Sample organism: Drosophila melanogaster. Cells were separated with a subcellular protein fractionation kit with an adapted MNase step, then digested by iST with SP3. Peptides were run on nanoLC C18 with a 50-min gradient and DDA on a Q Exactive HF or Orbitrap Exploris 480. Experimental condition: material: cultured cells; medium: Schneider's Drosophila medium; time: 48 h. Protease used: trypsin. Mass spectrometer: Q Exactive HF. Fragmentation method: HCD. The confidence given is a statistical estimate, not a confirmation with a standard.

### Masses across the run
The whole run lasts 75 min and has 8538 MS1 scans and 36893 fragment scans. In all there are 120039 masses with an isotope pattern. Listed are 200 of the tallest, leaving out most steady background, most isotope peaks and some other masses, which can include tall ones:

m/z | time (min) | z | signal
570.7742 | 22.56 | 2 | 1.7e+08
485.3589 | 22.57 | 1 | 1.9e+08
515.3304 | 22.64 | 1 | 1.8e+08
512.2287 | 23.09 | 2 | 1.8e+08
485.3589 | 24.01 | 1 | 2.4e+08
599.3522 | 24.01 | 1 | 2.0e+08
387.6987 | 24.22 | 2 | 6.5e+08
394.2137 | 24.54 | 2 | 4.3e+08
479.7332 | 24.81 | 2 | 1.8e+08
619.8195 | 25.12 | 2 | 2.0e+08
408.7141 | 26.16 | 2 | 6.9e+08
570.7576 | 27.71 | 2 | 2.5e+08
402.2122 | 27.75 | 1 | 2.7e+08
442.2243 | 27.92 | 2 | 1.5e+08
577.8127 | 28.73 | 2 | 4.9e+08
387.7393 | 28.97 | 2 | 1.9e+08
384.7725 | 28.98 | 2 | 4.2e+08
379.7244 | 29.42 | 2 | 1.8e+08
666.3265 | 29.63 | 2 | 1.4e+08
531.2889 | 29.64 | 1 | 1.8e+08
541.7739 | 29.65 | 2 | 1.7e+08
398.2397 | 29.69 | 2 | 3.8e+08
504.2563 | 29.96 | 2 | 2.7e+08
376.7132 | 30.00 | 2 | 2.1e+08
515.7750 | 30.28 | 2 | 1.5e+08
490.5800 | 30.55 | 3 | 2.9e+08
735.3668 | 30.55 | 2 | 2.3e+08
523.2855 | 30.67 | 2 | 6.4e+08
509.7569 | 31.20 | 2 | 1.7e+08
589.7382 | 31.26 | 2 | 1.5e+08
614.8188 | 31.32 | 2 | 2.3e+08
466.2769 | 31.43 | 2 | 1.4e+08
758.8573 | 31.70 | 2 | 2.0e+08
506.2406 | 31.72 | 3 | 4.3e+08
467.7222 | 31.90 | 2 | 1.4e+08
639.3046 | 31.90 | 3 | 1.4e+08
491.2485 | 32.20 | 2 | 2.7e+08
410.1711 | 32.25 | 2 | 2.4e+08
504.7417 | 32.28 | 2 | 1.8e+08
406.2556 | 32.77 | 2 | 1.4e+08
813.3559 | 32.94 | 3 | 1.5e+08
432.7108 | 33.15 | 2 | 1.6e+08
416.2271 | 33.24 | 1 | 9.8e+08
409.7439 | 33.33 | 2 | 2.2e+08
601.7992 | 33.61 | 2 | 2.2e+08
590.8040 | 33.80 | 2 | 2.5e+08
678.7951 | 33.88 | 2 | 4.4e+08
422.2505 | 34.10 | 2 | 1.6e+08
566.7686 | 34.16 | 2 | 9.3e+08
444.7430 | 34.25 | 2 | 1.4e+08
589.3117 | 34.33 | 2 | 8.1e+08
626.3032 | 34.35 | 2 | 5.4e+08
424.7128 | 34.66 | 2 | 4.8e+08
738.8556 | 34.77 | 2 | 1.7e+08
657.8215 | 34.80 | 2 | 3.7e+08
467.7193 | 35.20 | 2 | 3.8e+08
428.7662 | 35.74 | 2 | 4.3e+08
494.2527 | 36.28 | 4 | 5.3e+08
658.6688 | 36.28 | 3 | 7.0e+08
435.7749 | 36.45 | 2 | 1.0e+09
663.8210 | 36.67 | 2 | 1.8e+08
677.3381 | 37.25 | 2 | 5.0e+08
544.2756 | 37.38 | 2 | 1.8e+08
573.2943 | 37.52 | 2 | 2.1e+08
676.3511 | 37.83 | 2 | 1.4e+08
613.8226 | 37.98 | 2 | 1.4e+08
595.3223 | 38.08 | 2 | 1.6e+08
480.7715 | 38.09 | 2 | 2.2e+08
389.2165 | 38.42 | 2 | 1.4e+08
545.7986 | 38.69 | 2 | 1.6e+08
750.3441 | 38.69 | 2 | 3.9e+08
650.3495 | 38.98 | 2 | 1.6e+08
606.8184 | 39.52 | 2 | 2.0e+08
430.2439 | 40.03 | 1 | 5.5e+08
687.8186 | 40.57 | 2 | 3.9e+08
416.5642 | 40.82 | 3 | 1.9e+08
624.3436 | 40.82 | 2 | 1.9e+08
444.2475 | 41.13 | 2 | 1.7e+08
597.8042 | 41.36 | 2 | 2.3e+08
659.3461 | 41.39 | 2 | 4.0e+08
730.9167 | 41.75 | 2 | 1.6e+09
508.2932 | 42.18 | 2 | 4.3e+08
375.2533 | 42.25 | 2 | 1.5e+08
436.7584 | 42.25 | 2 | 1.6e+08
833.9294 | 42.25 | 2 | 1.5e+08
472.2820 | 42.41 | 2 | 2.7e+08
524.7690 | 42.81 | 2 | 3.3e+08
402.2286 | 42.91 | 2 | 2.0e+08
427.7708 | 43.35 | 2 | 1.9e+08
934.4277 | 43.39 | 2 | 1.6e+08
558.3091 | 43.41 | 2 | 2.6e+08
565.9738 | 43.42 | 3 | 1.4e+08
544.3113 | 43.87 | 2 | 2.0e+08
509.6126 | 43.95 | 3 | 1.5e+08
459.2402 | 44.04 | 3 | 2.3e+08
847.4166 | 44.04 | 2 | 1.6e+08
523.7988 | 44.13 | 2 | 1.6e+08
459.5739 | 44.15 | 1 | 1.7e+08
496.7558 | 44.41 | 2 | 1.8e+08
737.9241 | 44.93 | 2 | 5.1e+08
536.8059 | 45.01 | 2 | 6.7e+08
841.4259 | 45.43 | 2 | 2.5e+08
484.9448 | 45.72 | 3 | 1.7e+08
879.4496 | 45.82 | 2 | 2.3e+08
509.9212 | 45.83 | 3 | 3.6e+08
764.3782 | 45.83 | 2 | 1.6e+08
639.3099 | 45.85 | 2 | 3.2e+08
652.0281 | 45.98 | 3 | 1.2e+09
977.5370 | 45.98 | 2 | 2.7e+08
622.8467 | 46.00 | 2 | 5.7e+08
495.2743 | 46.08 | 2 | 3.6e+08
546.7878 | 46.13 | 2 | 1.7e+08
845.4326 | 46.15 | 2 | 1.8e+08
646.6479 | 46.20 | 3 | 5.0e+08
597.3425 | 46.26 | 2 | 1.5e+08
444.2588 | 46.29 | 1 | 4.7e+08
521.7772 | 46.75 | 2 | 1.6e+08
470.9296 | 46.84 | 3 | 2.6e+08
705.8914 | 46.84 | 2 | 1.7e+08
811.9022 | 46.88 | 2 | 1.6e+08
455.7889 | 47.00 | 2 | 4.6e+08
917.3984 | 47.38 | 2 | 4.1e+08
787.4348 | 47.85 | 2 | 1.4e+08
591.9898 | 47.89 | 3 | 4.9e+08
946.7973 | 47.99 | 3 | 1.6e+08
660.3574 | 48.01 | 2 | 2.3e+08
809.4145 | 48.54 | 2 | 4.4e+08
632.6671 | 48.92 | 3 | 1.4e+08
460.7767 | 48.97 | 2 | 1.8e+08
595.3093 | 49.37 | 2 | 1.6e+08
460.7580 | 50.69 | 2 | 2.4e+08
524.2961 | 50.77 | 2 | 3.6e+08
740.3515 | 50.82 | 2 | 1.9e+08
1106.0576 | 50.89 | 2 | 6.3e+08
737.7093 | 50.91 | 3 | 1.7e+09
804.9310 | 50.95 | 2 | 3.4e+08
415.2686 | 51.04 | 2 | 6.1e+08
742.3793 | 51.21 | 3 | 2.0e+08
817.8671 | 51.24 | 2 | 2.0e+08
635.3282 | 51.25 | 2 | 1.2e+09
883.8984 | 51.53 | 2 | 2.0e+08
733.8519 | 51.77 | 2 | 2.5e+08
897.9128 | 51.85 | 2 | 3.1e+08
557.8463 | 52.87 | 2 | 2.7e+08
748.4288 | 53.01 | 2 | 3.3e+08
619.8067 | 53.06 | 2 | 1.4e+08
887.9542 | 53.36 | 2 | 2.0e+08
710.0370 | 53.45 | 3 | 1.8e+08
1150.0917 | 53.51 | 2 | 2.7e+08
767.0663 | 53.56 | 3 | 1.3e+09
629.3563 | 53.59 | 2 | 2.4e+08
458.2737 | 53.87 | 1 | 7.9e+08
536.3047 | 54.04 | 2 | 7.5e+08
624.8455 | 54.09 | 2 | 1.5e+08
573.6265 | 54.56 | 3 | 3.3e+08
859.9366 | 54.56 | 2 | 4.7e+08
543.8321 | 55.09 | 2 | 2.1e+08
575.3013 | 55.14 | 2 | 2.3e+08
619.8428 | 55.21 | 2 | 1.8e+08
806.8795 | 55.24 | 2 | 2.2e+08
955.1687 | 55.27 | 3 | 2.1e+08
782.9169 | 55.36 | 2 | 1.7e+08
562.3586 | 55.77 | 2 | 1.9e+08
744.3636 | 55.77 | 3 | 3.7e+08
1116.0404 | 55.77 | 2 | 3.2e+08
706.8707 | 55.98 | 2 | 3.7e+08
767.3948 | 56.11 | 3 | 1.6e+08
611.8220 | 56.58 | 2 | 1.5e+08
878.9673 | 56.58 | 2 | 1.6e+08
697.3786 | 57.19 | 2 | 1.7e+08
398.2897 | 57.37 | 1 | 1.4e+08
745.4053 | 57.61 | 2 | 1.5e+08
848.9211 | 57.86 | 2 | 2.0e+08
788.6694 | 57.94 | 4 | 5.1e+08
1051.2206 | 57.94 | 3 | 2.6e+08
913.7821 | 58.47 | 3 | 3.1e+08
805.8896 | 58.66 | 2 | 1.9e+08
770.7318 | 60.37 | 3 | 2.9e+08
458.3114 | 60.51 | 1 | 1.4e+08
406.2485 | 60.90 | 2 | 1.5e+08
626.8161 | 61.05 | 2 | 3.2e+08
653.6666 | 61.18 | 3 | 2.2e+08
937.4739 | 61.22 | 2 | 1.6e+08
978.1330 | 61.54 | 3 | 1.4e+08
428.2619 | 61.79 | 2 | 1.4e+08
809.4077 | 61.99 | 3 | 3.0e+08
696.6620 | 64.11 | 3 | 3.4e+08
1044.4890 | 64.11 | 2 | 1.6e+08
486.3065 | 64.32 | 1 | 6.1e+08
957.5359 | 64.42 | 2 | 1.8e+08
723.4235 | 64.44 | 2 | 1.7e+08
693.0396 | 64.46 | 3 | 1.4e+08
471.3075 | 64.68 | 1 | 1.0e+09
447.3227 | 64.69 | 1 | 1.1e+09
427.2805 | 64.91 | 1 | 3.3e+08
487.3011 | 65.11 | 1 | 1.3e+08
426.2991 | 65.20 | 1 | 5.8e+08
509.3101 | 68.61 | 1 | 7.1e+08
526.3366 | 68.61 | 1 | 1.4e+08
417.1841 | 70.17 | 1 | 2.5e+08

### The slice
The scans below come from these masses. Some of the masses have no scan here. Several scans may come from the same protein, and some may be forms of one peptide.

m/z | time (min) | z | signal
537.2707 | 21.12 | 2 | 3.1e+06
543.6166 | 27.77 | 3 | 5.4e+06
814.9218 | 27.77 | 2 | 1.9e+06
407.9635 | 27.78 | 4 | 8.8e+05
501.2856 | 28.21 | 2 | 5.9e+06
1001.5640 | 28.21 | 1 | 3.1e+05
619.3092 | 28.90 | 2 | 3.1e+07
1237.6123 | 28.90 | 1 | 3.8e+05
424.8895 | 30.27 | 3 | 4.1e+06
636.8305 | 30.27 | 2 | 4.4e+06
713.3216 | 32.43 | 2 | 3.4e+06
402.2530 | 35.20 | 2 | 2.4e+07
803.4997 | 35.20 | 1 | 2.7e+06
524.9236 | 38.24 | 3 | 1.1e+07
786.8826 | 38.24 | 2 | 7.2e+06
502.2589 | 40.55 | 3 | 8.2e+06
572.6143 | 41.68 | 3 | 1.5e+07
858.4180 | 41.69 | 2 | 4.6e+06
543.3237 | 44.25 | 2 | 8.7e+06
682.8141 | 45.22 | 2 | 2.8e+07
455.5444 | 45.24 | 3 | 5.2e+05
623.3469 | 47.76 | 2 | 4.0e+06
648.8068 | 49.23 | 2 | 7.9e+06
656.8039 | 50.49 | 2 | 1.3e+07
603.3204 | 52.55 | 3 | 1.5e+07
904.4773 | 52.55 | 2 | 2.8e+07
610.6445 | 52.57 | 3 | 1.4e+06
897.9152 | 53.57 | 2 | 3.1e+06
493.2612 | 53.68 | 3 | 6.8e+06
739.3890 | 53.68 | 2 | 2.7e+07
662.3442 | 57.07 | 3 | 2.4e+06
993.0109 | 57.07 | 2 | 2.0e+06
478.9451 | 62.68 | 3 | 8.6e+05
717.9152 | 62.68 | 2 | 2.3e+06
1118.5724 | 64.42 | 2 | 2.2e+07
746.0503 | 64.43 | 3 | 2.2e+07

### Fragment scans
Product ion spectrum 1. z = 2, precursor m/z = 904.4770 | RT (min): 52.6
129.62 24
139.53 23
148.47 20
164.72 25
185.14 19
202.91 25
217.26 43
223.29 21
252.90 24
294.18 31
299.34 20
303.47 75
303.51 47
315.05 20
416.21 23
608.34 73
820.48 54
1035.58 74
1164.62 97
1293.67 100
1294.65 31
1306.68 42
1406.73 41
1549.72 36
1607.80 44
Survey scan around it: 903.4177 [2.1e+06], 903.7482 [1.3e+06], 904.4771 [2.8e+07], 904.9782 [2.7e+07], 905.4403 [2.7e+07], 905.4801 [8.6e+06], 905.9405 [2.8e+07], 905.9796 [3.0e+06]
Peptide call: VTGGSLEESQLVSGVAFK [90%]
Identified fragments: 294.18 = y2, 608.34 = y6, 820.48 = y8, 1035.58 = y10, 1164.62 = y11, 1293.67 = y12, 1406.73 = y13, 1607.80 = y16

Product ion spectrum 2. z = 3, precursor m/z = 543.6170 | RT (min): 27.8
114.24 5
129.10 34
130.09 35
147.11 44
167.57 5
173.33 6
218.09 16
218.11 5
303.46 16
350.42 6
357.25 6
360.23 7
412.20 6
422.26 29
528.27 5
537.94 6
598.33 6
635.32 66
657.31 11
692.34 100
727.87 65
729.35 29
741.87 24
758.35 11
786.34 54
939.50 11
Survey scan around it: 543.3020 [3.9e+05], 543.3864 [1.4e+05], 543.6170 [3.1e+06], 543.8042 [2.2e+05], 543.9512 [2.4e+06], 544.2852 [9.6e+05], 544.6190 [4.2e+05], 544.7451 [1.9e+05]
Peptide call: AERDNAEIRVDNVK [90%]
Identified fragments: 147.11 = y1, 360.23 = y3, 422.26 = y7++, 657.31 = b6, 786.34 = b7, 528.27 = b9++, 635.32 = b11++, 692.34 = b12++, 741.87 = b13++, 129.10 = y1-H2O, 130.09 = y1-NH3, 758.35 = a7, 537.94 = prec-NH3+++

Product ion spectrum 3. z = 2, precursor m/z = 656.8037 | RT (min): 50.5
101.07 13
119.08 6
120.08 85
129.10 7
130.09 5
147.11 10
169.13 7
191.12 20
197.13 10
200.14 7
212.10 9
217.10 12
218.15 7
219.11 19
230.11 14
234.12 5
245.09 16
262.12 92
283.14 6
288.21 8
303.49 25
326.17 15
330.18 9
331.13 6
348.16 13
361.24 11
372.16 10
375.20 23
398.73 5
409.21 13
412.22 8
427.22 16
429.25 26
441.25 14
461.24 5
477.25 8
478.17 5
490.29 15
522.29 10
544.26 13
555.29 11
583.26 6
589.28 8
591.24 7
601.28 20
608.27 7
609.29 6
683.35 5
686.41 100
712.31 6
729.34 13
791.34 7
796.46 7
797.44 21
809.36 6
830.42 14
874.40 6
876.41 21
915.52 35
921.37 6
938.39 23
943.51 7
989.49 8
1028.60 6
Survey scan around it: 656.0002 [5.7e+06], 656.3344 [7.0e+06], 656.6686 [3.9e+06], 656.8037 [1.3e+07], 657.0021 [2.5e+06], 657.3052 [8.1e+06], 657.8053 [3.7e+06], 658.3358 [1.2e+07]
Peptide call: unidentified

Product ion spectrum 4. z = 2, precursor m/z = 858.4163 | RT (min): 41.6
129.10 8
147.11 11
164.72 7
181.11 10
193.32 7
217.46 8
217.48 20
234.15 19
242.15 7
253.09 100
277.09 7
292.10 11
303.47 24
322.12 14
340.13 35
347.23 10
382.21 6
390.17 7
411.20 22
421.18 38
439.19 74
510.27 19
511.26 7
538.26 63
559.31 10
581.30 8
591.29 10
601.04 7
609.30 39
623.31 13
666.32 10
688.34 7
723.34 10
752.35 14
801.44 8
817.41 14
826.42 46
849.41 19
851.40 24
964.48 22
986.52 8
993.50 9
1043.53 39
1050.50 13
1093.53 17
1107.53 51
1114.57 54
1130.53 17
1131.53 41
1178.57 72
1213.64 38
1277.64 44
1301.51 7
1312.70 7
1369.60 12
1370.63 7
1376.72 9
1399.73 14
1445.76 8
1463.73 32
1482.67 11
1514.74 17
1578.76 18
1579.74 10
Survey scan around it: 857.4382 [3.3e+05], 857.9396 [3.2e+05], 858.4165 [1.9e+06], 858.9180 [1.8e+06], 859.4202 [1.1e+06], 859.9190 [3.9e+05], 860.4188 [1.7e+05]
Peptide call: HDSVVAGGGAIEM(ox)ELSK [99%]
Identified fragments: 147.11 = y1, 234.15 = y2, 347.23 = y3, 623.31 = y5, 752.35 = y6, 993.50 = y9, 1050.50 = y10, 1107.53 = y11, 1178.57 = y12, 1277.64 = y13, 1376.72 = y14, 1463.73 = y15, 1578.76 = y16, 253.09 = b2, 340.13 = b3, 439.19 = b4, 538.26 = b5, 609.30 = b6, 666.32 = b7, 723.34 = b8, 851.40 = b10, 964.48 = b11, 1093.53 = b12, 1369.60 = b14, 1482.67 = b15, 129.10 = y1-H2O, 559.31 = y5-CH4SO, 801.44 = y7-CH4SO, 986.52 = y10-CH4SO, 1043.53 = y11-CH4SO, 1114.57 = y12-CH4SO, 1213.64 = y13-CH4SO, 1312.70 = y14-CH4SO, 1445.76 = y15-H2O, 322.12 = b3-H2O, 421.18 = b4-H2O, 591.29 = b6-H2O, 411.20 = a4, 510.27 = a5, 826.42 = prec-CH4SO++, 849.41 = prec-H2O++, 242.15 = int GAI, 277.09 = int EM(ox), 390.17 = int IEM(ox)

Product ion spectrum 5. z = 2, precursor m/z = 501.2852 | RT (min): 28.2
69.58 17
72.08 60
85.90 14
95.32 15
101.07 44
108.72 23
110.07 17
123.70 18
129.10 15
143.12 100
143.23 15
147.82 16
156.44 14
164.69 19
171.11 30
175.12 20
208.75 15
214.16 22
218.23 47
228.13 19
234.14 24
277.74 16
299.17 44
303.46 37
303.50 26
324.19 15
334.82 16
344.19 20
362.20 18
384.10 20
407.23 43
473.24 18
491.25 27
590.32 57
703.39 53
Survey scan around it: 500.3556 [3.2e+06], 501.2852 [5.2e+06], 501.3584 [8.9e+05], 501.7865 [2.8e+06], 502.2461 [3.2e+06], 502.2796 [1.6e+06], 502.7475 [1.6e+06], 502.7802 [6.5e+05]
Peptide call: AVQIVEQSK [99%]
Identified fragments: 234.14 = y2, 362.20 = y3, 491.25 = y4, 590.32 = y5, 703.39 = y6, 171.11 = b2, 299.17 = b3, 129.10 = y1-H2O, 344.19 = y3-H2O, 473.24 = y4-H2O, 407.23 = y7-H2O++, 143.12 = a2, 228.13 = int VQ, 72.08 = imm V, 101.07 = imm Q

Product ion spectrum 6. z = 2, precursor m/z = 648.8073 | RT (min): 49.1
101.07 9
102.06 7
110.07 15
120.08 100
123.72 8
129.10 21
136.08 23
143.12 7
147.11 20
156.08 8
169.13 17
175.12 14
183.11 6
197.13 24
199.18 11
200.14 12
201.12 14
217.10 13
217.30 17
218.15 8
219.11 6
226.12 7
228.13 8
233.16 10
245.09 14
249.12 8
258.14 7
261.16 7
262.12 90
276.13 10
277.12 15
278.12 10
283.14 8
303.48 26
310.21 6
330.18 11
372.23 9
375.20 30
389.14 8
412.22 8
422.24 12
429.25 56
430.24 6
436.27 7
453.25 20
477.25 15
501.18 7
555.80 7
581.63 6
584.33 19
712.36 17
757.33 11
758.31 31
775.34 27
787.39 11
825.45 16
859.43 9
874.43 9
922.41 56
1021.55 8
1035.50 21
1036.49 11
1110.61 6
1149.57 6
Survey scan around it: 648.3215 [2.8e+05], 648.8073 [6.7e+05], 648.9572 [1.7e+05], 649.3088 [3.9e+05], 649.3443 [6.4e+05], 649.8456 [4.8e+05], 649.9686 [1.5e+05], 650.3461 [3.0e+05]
Peptide call: FNLFQGC[+58.0055]PNAK [90%]
Identified fragments: 147.11 = y1, 218.15 = y2, 429.25 = y4, 775.34 = y7, 922.41 = y8, 1035.50 = y9, 262.12 = b2, 375.20 = b3, 129.10 = y1-H2O, 200.14 = y2-H2O, 201.12 = y2-NH3, 412.22 = y4-NH3, 758.31 = y7-NH3, 245.09 = b2-NH3, 228.13 = int NL, 233.16 = int LF-CO, 261.16 = int LF, 276.13 = int FQ, 283.14 = int PNA, 101.07 = imm Q, 120.08 = imm F

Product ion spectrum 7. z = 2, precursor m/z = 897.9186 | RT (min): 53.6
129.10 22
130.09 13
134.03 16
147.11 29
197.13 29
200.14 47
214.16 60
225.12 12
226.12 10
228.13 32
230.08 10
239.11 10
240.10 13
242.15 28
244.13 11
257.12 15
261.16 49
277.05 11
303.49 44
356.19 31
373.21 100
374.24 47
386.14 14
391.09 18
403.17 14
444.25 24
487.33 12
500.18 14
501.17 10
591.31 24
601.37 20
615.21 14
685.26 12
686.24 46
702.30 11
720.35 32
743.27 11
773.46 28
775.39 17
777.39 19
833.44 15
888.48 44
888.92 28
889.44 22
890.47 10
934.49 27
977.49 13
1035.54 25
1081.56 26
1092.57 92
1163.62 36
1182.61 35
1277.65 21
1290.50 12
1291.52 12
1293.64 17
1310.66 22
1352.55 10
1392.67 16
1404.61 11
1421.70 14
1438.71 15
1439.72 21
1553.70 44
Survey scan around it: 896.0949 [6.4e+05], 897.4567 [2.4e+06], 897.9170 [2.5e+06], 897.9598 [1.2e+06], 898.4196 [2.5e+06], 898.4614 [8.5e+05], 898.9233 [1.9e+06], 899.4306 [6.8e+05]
Peptide call: QLC[+58.0055]DNAGFDATNILNK [90%]
Identified fragments: 147.11 = y1, 261.16 = y2, 374.24 = y3, 487.33 = y4, 601.37 = y5, 773.46 = y7, 888.48 = y8, 1035.54 = y9, 1092.57 = y10, 1163.62 = y11, 1277.65 = y12, 1392.67 = y13, 1553.70 = y14, 242.15 = b2, 403.17 = b3, 129.10 = y1-H2O, 130.09 = y1-NH3, 244.13 = y2-NH3, 225.12 = b2-NH3, 386.14 = b3-NH3, 500.18 = b4-H2O, 501.17 = b4-NH3, 615.21 = b5-NH3, 685.26 = b6-H2O, 686.24 = b6-NH3, 743.27 = b7-NH3, 1290.50 = b12-H2O, 214.16 = a2, 888.92 = prec-H2O++, 230.08 = int DN, 277.05 = int C[+58.0055]D, 391.09 = int C[+58.0055]DN
Another precursor seems to contribute: NLQQQTFTIEFAPEK [z=2] - 228.13 = b2, 356.19 = b3, 373.21 = y3, 444.25 = y4, 591.31 = y5, 720.35 = y6, 833.44 = y7, 934.49 = y8, 1081.56 = y9, 1182.61 = y10, 1310.66 = y11

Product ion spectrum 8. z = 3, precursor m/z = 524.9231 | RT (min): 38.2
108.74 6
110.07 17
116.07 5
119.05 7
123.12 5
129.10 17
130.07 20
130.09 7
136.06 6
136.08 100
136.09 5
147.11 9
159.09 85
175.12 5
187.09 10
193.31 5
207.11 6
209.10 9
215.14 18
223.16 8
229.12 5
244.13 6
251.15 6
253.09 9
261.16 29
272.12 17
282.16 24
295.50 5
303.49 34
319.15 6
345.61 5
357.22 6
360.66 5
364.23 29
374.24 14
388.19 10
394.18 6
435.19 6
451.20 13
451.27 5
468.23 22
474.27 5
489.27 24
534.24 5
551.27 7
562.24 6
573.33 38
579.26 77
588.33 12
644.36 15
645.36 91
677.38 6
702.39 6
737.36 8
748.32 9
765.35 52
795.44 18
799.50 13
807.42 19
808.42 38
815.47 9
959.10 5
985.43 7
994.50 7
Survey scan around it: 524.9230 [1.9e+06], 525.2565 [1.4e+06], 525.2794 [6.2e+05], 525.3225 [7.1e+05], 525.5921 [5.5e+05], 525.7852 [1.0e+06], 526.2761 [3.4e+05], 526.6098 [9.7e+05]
Peptide call: HAQGGQWYGVDINK [99%]
Identified fragments: 147.11 = y1, 261.16 = y2, 374.24 = y3, 489.27 = y4, 588.33 = y5, 645.36 = y6, 808.42 = y7, 994.50 = y8, 209.10 = b2, 394.18 = b4, 451.20 = b5, 579.26 = b6, 765.35 = b7, 985.43 = b9, 129.10 = y1-H2O, 130.09 = y1-NH3, 244.13 = y2-NH3, 357.22 = y3-NH3, 319.15 = b3-H2O, 562.24 = b6-NH3, 748.32 = b7-NH3, 534.24 = b10-NH3++, 551.27 = a6, 229.12 = int DI, 272.12 = int GVD, 435.19 = int YGVD, 110.07 = imm H, 136.08 = imm Y, 159.09 = imm W

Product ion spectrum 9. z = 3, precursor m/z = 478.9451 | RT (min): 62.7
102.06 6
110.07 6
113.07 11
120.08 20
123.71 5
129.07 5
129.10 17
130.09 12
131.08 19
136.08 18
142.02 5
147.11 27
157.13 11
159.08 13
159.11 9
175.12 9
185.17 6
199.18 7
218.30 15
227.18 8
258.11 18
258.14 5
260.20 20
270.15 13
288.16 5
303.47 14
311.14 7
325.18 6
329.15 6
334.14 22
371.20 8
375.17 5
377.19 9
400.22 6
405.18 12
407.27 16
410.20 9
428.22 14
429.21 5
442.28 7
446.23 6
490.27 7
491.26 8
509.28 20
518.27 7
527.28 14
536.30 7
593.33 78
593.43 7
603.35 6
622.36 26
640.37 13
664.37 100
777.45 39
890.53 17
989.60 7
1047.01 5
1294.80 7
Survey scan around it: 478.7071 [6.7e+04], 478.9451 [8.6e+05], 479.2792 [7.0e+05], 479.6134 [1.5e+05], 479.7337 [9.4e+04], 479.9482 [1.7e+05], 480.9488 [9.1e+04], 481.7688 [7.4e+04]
Peptide call: GTTSVVLLAGEFLK [99%]
Identified fragments: 147.11 = y1, 260.20 = y2, 407.27 = y3, 593.33 = y5, 664.37 = y6, 777.45 = y7, 890.53 = y8, 989.60 = y9, 159.08 = b2, 446.23 = b5, 129.10 = y1-H2O, 130.09 = y1-NH3, 329.15 = b4-H2O, 428.22 = b5-H2O, 527.28 = b6-H2O, 640.37 = b7-H2O, 131.08 = a2, 129.07 = int AG, 199.18 = int LL-CO, 227.18 = int LL, 258.11 = int AGE, 270.15 = int TSV-H2O, 288.16 = int TSV, 334.14 = int GEF, 405.18 = int AGEF, 102.06 = imm E, 120.08 = imm F

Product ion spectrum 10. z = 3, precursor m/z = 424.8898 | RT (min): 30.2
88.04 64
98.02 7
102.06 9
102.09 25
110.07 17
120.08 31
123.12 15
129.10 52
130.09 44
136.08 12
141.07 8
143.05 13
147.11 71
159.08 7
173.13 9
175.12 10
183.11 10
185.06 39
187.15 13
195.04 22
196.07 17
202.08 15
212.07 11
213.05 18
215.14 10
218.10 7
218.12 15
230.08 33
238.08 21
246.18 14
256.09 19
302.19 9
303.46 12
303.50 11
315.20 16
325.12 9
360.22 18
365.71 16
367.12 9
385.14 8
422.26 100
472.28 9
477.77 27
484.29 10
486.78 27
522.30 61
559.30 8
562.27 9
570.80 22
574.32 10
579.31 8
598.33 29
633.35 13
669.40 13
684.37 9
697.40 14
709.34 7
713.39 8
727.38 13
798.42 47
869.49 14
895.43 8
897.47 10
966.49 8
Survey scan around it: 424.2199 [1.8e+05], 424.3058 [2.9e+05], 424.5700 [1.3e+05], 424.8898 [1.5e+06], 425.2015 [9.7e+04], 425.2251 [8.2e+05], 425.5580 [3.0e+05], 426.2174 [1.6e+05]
Relative to scan 2, the neutral mass is about 356.18 Da lighter. Recurring here: that scan's y1, y3 and y7++.
Peptide call: DNAEIRVDNVK [99%]
Identified fragments: 147.11 = y1, 246.18 = y2, 360.22 = y3, 574.32 = y5, 365.71 = y6++, 422.26 = y7++, 486.78 = y8++, 522.30 = y9++, 579.31 = y10++, 230.08 = b2, 798.42 = b7, 129.10 = y1-H2O, 130.09 = y1-NH3, 713.39 = y6-NH3, 477.77 = y8-H2O++, 570.80 = y10-NH3++, 212.07 = b2-H2O, 213.05 = b2-NH3, 895.43 = b8-H2O, 88.04 = a1, 202.08 = a2, 484.29 = int IRVD, 102.06 = imm E

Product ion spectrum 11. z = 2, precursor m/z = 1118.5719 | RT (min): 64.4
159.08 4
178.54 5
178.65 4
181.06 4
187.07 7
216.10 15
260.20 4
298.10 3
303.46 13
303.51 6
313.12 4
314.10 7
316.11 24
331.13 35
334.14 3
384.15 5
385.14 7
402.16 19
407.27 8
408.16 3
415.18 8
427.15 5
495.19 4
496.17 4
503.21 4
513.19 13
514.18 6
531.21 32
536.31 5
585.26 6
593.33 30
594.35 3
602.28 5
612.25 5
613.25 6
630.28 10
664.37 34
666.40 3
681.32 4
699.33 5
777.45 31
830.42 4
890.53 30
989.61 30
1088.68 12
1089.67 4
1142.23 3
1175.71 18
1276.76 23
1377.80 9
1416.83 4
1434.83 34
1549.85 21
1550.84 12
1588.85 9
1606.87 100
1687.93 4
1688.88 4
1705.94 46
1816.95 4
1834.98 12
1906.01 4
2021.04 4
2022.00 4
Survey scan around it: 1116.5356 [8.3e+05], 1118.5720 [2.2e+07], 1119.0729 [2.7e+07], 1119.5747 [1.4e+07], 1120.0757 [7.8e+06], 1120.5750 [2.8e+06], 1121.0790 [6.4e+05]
Relative to scan 9, this peptide measures about 801.32 Da heavier. Recurring here: scan 9's y2, y3, y5, y6, y7, y8 and y9.
Peptide call: SQDAEVGDGTTSVVLLAGEFLK [99%]
Identified fragments: 260.20 = y2, 407.27 = y3, 536.31 = y4, 593.33 = y5, 664.37 = y6, 777.45 = y7, 890.53 = y8, 989.61 = y9, 1088.68 = y10, 1175.71 = y11, 1276.76 = y12, 1377.80 = y13, 1434.83 = y14, 1549.85 = y15, 1606.87 = y16, 1705.94 = y17, 1834.98 = y18, 1906.01 = y19, 2021.04 = y20, 216.10 = b2, 331.13 = b3, 402.16 = b4, 531.21 = b5, 630.28 = b6, 1416.83 = y14-H2O, 1588.85 = y16-H2O, 1687.93 = y17-H2O, 1816.95 = y18-H2O, 313.12 = b3-H2O, 314.10 = b3-NH3, 384.15 = b4-H2O, 385.14 = b4-NH3, 513.19 = b5-H2O, 514.18 = b5-NH3, 613.25 = b6-NH3, 503.21 = a5, 602.28 = a6, 159.08 = int GT, 187.07 = int DA, 298.10 = int DAE-H2O, 316.11 = int DAE, 334.14 = int GEF, 415.18 = int DAEV

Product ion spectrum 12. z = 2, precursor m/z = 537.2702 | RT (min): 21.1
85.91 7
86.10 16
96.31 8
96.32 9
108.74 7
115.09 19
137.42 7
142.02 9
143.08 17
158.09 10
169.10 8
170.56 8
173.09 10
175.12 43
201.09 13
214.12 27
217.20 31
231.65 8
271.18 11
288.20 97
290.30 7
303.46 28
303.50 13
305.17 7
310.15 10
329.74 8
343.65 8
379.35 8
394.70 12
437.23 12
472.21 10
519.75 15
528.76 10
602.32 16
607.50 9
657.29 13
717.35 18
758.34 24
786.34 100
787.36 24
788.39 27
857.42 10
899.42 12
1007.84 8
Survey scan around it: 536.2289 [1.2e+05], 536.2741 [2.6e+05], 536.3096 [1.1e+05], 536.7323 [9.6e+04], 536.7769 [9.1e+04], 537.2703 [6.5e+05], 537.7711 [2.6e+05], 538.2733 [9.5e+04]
Peptide call: AERDNAEIR [99%]
Identified fragments: 175.12 = y1, 288.20 = y2, 602.32 = y5, 717.35 = y6, 437.23 = y7++, 201.09 = b2, 472.21 = b4, 657.29 = b6, 786.34 = b7, 899.42 = b8, 158.09 = y1-NH3, 271.18 = y2-NH3, 173.09 = a2, 758.34 = a7, 528.76 = prec-NH3++, 86.10 = imm L/I

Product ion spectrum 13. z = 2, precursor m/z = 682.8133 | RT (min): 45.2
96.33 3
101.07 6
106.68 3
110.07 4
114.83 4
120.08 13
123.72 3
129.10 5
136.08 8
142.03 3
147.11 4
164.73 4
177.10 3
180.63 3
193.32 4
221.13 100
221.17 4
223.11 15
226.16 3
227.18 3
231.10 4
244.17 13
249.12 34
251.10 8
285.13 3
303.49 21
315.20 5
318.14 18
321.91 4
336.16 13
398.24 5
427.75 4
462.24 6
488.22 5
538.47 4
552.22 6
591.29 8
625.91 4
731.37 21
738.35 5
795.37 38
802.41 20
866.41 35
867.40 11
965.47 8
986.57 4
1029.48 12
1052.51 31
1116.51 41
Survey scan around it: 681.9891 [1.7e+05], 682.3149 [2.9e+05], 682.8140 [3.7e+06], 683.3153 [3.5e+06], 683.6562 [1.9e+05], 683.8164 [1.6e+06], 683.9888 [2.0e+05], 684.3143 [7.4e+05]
Peptide call: TFSYAGFEM(ox)APK [99%]
Identified fragments: 147.11 = y1, 244.17 = y2, 315.20 = y3, 462.24 = y4, 591.29 = y5, 738.35 = y6, 795.37 = y7, 866.41 = y8, 1029.48 = y9, 1116.51 = y10, 249.12 = b2, 336.16 = b3, 129.10 = y1-H2O, 226.16 = y2-H2O, 398.24 = y4-CH4SO, 731.37 = y7-CH4SO, 802.41 = y8-CH4SO, 965.47 = y9-CH4SO, 1052.51 = y10-CH4SO, 318.14 = b3-H2O, 221.13 = a2, 223.11 = int SY-CO, 251.10 = int SY, 120.08 = imm F, 136.08 = imm Y

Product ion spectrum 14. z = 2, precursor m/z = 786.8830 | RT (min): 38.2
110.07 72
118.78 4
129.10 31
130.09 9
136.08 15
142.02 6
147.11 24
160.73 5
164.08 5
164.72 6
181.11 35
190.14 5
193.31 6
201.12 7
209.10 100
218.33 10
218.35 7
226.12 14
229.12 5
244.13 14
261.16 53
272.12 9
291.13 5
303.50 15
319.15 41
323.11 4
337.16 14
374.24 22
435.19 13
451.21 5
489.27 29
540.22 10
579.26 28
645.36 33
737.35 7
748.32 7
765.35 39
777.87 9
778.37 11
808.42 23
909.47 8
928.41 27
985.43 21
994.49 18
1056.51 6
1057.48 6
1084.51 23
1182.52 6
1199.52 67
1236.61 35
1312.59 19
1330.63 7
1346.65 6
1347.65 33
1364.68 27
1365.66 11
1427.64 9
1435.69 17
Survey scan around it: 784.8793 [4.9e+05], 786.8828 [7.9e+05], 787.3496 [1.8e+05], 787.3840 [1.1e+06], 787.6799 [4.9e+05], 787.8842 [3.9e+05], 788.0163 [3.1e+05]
The same neutral mass as scan 8, at another charge and at about the same time. The peaks in common include scan 8's b9, y1, y2, y3, y4, y6, y7 and y8.
Peptide call: HAQGGQWYGVDINK [99%]
Identified fragments: 147.11 = y1, 261.16 = y2, 374.24 = y3, 489.27 = y4, 645.36 = y6, 808.42 = y7, 994.49 = y8, 1236.61 = y11, 1435.69 = y13, 209.10 = b2, 337.16 = b3, 451.21 = b5, 579.26 = b6, 765.35 = b7, 928.41 = b8, 985.43 = b9, 1084.51 = b10, 1199.52 = b11, 1312.59 = b12, 129.10 = y1-H2O, 130.09 = y1-NH3, 244.13 = y2-NH3, 1346.65 = y12-H2O, 1347.65 = y12-NH3, 319.15 = b3-H2O, 748.32 = b7-NH3, 181.11 = a2, 737.35 = a7, 1056.51 = a10, 777.87 = prec-H2O++, 778.37 = prec-NH3++, 201.12 = int DI-CO, 229.12 = int DI, 272.12 = int GVD, 435.19 = int YGVD, 110.07 = imm H, 136.08 = imm Y

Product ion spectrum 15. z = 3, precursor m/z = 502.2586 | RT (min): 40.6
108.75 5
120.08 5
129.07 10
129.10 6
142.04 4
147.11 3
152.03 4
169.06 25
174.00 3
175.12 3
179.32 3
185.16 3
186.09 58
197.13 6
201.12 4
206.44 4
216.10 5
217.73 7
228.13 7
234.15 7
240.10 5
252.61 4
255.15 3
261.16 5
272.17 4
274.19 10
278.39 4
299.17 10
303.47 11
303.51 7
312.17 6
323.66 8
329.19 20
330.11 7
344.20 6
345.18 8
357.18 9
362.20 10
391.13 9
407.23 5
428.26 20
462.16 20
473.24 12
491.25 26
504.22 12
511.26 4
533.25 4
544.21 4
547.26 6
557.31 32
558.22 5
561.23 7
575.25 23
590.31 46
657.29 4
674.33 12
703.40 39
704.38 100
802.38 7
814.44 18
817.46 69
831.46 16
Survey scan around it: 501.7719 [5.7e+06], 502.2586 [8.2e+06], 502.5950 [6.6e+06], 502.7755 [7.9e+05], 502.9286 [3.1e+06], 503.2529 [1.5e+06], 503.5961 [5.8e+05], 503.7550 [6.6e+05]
Against scan 5, this peptide measures about 503.20 Da heavier. The peaks in common include that scan's y2, y3, y4, y5 and y6. Shifted by that mass: that scan's b2 to 674.33 (b6 here), b3 to 802.38 (b7 here).
Peptide call: INEM(ox)AVQIVEQSK [90%]
Identified fragments: 147.11 = y1, 234.15 = y2, 362.20 = y3, 491.25 = y4, 590.31 = y5, 703.40 = y6, 831.46 = y7, 228.13 = b2, 357.18 = b3, 504.22 = b4, 575.25 = b5, 674.33 = b6, 802.38 = b7, 129.10 = y1-H2O, 344.20 = y3-H2O, 345.18 = y3-NH3, 473.24 = y4-H2O, 814.44 = y7-NH3, 407.23 = y7-H2O++, 558.22 = b5-NH3, 657.29 = b6-NH3, 547.26 = a5, 391.13 = int NEM(ox), 462.16 = int NEM(ox)A
Another precursor seems to contribute: GQIFEVGPR [z=2] - 175.12 = y1, 186.09 = b2, 272.17 = y2, 299.17 = b3, 329.19 = y3, 428.26 = y4, 557.31 = y5, 704.38 = y6, 817.46 = y7

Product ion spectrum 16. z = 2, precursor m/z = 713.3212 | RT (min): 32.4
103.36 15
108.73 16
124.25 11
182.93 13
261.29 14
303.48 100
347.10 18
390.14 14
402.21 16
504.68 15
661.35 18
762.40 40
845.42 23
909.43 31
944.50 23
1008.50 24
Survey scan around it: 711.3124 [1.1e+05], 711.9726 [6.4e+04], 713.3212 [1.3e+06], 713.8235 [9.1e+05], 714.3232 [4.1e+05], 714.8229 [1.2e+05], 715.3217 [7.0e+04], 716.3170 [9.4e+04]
Peptide call: AC[+58.0055]GGAVM[+15.9949]TTANDIK [90%]
Identified fragments: 661.35 = y6, 762.40 = y7, 909.43 = y8, 1008.50 = y9, 347.10 = b4, 944.50 = y9-CH4SO

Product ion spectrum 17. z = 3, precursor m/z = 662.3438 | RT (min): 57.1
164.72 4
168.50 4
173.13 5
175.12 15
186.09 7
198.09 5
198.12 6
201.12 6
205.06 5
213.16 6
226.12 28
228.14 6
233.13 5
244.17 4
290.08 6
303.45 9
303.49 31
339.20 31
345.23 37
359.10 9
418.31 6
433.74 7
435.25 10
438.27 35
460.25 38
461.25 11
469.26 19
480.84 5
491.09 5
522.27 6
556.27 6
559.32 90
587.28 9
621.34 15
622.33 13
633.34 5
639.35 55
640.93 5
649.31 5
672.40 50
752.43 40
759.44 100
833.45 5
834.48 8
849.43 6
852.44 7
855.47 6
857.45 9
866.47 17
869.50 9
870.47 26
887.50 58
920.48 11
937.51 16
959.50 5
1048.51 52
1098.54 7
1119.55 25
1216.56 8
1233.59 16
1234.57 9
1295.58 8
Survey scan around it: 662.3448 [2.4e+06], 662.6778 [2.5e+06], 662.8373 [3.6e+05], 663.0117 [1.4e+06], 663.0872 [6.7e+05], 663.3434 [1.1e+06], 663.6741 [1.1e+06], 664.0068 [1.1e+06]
Peptide call: PQLVSNINAC[+58.0055]QSIVDAVR [90%]
Identified fragments: 175.12 = y1, 345.23 = y3, 460.25 = y4, 559.32 = y5, 672.40 = y6, 759.44 = y7, 887.50 = y8, 1048.51 = y9, 1119.55 = y10, 1233.59 = y11, 226.12 = b2, 339.20 = b3, 438.27 = b4, 639.35 = b6, 752.43 = b7, 866.47 = b8, 937.51 = b9, 870.47 = y8-NH3, 435.25 = y8-H2O++, 1216.56 = y11-NH3, 621.34 = b6-H2O, 622.33 = b6-NH3, 920.48 = b9-NH3, 198.12 = a2, 173.13 = int SI-CO, 186.09 = int NA, 201.12 = int SI, 213.16 = int LV, 228.14 = int NI, 290.08 = int C[+58.0055]Q

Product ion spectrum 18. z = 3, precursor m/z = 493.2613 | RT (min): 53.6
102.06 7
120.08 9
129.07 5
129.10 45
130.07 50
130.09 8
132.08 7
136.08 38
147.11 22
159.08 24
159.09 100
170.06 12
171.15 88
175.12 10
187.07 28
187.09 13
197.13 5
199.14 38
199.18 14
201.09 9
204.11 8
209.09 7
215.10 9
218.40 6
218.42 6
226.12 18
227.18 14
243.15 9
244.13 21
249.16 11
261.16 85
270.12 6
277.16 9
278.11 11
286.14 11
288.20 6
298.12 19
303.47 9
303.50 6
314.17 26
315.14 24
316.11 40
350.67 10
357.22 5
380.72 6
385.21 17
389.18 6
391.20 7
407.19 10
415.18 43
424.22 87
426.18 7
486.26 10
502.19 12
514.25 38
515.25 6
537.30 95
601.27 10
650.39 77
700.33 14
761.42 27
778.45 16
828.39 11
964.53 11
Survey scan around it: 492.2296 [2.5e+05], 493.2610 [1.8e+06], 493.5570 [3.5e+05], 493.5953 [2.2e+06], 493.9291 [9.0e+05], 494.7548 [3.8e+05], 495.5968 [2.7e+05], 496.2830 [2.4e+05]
Peptide call: VVDAEWQILYNK [99%]
Identified fragments: 147.11 = y1, 261.16 = y2, 424.22 = y3, 537.30 = y4, 650.39 = y5, 778.45 = y6, 964.53 = y7, 199.14 = b2, 314.17 = b3, 385.21 = b4, 514.25 = b5, 700.33 = b6, 828.39 = b7, 129.10 = y1-H2O, 130.09 = y1-NH3, 243.15 = y2-H2O, 244.13 = y2-NH3, 407.19 = y3-NH3, 761.42 = y6-NH3, 171.15 = a2, 486.26 = a5, 159.08 = int DA-CO, 187.07 = int DA, 199.18 = int IL-CO, 201.09 = int AE, 215.10 = int VD, 227.18 = int IL, 249.16 = int LY-CO, 277.16 = int LY, 278.11 = int YN, 286.14 = int VDA, 315.14 = int WQ, 316.11 = int DAE, 391.20 = int LYN, 415.18 = int VDAE, 502.19 = int DAEW, 102.06 = imm E, 136.08 = imm Y, 159.09 = imm W

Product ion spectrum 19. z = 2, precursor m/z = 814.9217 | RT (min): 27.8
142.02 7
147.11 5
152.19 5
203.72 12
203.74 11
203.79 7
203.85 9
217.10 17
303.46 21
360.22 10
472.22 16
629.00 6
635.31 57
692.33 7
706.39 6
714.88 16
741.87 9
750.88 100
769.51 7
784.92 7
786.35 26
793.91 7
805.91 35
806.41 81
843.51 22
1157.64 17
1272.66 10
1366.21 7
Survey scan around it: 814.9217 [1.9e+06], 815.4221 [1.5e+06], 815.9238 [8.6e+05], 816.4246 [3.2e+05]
Same neutral mass as scan 2, at another charge and at about the same time. The peaks in common include that scan's b7, b11++, b12++, b13++, y1 and y3.
Peptide call: AERDNAEIRVDNVK [99%]
Identified fragments: 147.11 = y1, 360.22 = y3, 843.51 = y7, 1157.64 = y10, 1272.66 = y11, 714.88 = y12++, 472.22 = b4, 786.35 = b7, 635.31 = b11++, 692.33 = b12++, 741.87 = b13++, 805.91 = prec-H2O++, 806.41 = prec-NH3++

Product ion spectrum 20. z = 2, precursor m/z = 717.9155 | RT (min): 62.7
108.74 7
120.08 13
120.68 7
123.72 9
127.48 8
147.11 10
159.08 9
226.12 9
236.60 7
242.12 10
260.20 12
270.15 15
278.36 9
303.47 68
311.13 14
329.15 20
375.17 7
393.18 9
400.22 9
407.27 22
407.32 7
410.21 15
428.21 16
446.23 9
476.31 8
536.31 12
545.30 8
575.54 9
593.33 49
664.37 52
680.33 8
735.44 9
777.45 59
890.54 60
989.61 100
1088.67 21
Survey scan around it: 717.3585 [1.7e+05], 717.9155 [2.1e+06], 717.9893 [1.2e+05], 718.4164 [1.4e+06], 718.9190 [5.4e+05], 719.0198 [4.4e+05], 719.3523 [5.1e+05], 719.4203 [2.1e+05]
Same neutral mass as scan 9, at another charge and at about the same time. Shared peaks include scan 9's y1, y2, y3, y5, y6, y7, y8 and y9.
Peptide call: GTTSVVLLAGEFLK [99%]
Identified fragments: 147.11 = y1, 260.20 = y2, 407.27 = y3, 536.31 = y4, 593.33 = y5, 664.37 = y6, 777.45 = y7, 890.54 = y8, 989.61 = y9, 1088.67 = y10, 159.08 = b2, 446.23 = b5, 545.30 = b6, 242.12 = b3-H2O, 329.15 = b4-H2O, 428.21 = b5-H2O, 120.08 = imm F

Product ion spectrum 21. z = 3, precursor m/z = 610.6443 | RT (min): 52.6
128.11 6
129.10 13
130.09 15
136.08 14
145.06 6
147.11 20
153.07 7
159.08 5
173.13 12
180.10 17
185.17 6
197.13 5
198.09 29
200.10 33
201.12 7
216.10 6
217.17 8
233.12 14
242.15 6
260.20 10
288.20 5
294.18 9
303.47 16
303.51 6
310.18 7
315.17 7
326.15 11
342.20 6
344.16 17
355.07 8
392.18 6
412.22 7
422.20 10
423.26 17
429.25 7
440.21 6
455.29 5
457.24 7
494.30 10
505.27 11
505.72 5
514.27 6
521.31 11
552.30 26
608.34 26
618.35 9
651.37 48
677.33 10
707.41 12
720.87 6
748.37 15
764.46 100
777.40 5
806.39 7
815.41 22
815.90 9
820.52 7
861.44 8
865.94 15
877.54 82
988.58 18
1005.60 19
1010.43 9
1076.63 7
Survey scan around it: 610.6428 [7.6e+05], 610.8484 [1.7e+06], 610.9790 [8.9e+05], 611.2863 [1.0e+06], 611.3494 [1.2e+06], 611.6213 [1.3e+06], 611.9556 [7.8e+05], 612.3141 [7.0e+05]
Peptide call: VTGGSLEESQLVSGVAFK with a sodium ion in place of a proton (+21.982 Da) (unlocalised) [90%]
Identified fragments: 147.11 = y1, 294.18 = y2, 521.31 = y5, 608.34 = y6, 707.41 = y7, 815.41 = y16++, 865.94 = y17++, 201.12 = b2, 315.17 = b4, 1010.43 = b10, 129.10 = y1-H2O, 130.09 = y1-NH3, 806.39 = y16-H2O++, 173.13 = a2

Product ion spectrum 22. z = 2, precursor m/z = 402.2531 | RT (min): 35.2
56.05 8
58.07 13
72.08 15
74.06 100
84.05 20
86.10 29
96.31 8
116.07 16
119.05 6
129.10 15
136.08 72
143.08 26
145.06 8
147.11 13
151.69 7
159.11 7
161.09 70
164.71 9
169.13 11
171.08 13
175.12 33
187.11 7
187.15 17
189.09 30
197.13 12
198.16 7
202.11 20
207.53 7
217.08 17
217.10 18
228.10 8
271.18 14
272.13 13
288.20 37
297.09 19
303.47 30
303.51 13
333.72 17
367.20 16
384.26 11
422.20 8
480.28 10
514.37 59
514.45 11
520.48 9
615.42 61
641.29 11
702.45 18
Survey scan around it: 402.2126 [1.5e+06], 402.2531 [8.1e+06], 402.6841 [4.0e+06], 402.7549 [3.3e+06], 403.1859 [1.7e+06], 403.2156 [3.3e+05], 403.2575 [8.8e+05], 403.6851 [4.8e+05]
Peptide call: TSTLILR [95%]
Identified fragments: 175.12 = y1, 288.20 = y2, 514.37 = y4, 615.42 = y5, 702.45 = y6, 189.09 = b2, 271.18 = y2-NH3, 384.26 = y3-NH3, 171.08 = b2-H2O, 272.13 = b3-H2O, 74.06 = a1, 161.09 = a2, 86.10 = imm L/I

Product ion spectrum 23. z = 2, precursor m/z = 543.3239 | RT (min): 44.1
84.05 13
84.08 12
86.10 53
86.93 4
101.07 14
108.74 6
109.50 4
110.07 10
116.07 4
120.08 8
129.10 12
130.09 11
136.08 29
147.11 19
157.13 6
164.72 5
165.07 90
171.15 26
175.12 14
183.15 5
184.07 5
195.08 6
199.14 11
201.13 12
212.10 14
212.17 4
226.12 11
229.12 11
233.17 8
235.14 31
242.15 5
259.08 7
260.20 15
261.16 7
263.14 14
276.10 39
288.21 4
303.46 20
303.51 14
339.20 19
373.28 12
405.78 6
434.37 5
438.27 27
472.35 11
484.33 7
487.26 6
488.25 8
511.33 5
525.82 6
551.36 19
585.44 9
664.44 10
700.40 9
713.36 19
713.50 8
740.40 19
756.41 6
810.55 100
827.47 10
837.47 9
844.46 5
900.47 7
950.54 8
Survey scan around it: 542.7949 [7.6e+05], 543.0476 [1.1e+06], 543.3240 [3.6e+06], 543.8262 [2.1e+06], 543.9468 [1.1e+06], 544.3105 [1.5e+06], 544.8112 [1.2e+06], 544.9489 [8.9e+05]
Peptide call: M(ox)QPQIVLLK [99%]
Identified fragments: 147.11 = y1, 260.20 = y2, 373.28 = y3, 472.35 = y4, 585.44 = y5, 713.50 = y6, 810.55 = y7, 405.78 = y7++, 276.10 = b2, 713.36 = b6, 129.10 = y1-H2O, 130.09 = y1-NH3, 212.10 = b2-CH4SO, 259.08 = b2-NH3, 511.33 = prec-CH4SO++, 339.20 = int PQI, 438.27 = int PQIV, 551.36 = int PQIVL, 664.44 = int PQIVLL, 84.05 = imm Q-NH3, 84.08 = imm K-NH3, 86.10 = imm L/I, 101.07 = imm Q

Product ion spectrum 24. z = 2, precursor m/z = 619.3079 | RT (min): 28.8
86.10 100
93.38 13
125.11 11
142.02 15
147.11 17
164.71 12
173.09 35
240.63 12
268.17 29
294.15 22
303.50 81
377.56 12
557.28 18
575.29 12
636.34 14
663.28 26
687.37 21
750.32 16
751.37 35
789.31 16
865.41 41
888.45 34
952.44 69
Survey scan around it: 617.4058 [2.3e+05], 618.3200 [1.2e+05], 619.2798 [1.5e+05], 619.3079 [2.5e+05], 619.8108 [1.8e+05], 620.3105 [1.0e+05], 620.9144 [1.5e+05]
Peptide call: ATISNDGATIM(ox)K [99%]
Identified fragments: 147.11 = y1, 294.15 = y2, 636.34 = y6, 751.37 = y7, 865.41 = y8, 952.44 = y9, 173.09 = b2, 268.17 = b3-H2O, 86.10 = imm L/I

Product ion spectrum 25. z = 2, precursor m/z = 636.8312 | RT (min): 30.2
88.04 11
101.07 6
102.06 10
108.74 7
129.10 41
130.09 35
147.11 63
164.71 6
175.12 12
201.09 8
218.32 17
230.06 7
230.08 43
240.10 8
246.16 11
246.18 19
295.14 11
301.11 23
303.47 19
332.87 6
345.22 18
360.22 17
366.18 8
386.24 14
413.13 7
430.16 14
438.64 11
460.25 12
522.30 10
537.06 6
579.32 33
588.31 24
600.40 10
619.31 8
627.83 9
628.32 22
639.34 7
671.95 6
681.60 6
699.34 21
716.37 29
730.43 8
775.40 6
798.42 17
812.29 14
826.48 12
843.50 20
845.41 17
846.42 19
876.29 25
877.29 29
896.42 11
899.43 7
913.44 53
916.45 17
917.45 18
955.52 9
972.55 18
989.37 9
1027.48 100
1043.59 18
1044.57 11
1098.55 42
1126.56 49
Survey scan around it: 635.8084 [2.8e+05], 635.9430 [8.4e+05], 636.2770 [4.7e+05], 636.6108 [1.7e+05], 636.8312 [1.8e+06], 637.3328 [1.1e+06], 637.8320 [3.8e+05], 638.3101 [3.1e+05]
Same neutral mass as scan 10, in a different charge state and at about the same time. Recurring here: scan 10's b2, b7, y1, y2, y3, y9++ and y10++.
Peptide call: DNAEIRVDNVK [99%]
Identified fragments: 147.11 = y1, 246.18 = y2, 360.22 = y3, 730.43 = y6, 843.50 = y7, 972.55 = y8, 1043.59 = y9, 522.30 = y9++, 579.32 = y10++, 230.08 = b2, 301.11 = b3, 430.16 = b4, 699.34 = b6, 798.42 = b7, 913.44 = b8, 1027.48 = b9, 1126.56 = b10, 129.10 = y1-H2O, 130.09 = y1-NH3, 826.48 = y7-NH3, 955.52 = y8-NH3, 413.13 = b4-NH3, 896.42 = b8-NH3, 88.04 = a1, 1098.55 = a10, 627.83 = prec-H2O++, 628.32 = prec-NH3++, 201.09 = int AE, 102.06 = imm E
Another precursor seems to contribute: VHDM(ox)M(ox)DDIAEQQDVAR [z=3] - 175.12 = y1, 246.16 = y2, 345.22 = y3, 460.25 = y4, 588.31 = y5, 716.37 = y6, 845.41 = y7, 876.29 = b7, 916.45 = y8, 989.37 = b8

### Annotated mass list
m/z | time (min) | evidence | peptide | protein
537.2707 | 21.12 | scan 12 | AERDNAEIR | CCT7
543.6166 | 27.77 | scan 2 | AERDNAEIRVDNVK | CCT7
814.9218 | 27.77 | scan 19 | AERDNAEIRVDNVK | CCT7
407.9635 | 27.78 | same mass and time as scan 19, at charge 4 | AERDNAEIRVDNVK | CCT7
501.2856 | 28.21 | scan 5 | AVQIVEQSK | CCT7
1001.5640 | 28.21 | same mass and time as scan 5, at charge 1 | AVQIVEQSK | CCT7
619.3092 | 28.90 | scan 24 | ATISNDGATIM(ox)K | CCT7
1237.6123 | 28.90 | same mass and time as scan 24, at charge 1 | ATISNDGATIM(ox)K | CCT7
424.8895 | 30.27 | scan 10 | DNAEIRVDNVK | CCT7
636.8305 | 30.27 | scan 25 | DNAEIRVDNVK | CCT7
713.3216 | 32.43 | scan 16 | AC[+58.0055]GGAVM[+15.9949]TTANDIK | CCT7
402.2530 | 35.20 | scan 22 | TSTLILR | CCT7
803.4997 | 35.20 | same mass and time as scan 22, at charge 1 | TSTLILR | CCT7
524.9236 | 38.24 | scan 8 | HAQGGQWYGVDINK | CCT7
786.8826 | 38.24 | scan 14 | HAQGGQWYGVDINK | CCT7
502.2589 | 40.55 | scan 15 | INEM(ox)AVQIVEQSK | CCT7
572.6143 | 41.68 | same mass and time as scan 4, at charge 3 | HDSVVAGGGAIEM(ox)ELSK | CCT7
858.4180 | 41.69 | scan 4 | HDSVVAGGGAIEM(ox)ELSK | CCT7
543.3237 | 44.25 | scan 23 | M(ox)QPQIVLLK | CCT7
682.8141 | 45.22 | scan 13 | TFSYAGFEM(ox)APK | CCT7
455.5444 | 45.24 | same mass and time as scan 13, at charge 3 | TFSYAGFEM(ox)APK | CCT7
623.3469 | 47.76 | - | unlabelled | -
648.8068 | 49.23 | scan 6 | FNLFQGC[+58.0055]PNAK | CCT7
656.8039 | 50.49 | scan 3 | unlabelled | -
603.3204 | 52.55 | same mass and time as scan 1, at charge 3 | VTGGSLEESQLVSGVAFK | CCT7
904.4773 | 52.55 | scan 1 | VTGGSLEESQLVSGVAFK | CCT7
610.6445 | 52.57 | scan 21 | VTGGSLEESQLVSGVAFK + a sodium ion in place of a proton (+21.982 Da) (site open) | CCT7
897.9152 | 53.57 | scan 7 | QLC[+58.0055]DNAGFDATNILNK | CCT7
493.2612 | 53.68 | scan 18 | VVDAEWQILYNK | CCT7
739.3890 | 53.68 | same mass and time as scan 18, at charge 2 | VVDAEWQILYNK | CCT7
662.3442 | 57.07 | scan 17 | PQLVSNINAC[+58.0055]QSIVDAVR | CCT7
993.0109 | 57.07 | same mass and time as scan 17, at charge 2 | PQLVSNINAC[+58.0055]QSIVDAVR | CCT7
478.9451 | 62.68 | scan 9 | GTTSVVLLAGEFLK | CCT7
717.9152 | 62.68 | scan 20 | GTTSVVLLAGEFLK | CCT7
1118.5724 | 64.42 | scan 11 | SQDAEVGDGTTSVVLLAGEFLK | CCT7
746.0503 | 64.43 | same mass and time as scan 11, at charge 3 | SQDAEVGDGTTSVVLLAGEFLK | CCT7

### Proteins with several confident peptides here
- Scans 1, 2, 4, 5, 6, 7, 8, 9, 10, 11, 12, 13, 14, 15, 16, 17, 18, 19, 20, 21, 22, 23, 24 and 25: 19 peptides of T-complex protein 1 subunit eta (CCT7, Q9VHL2). These scans cover residues 1-9, 19-36, 55-66, 84-105, 135-147, 199-216, 218-229, 247-260, 265-276, 324-337, 357-374, 401-417, 447-462 and 467-480 of its 544 residues.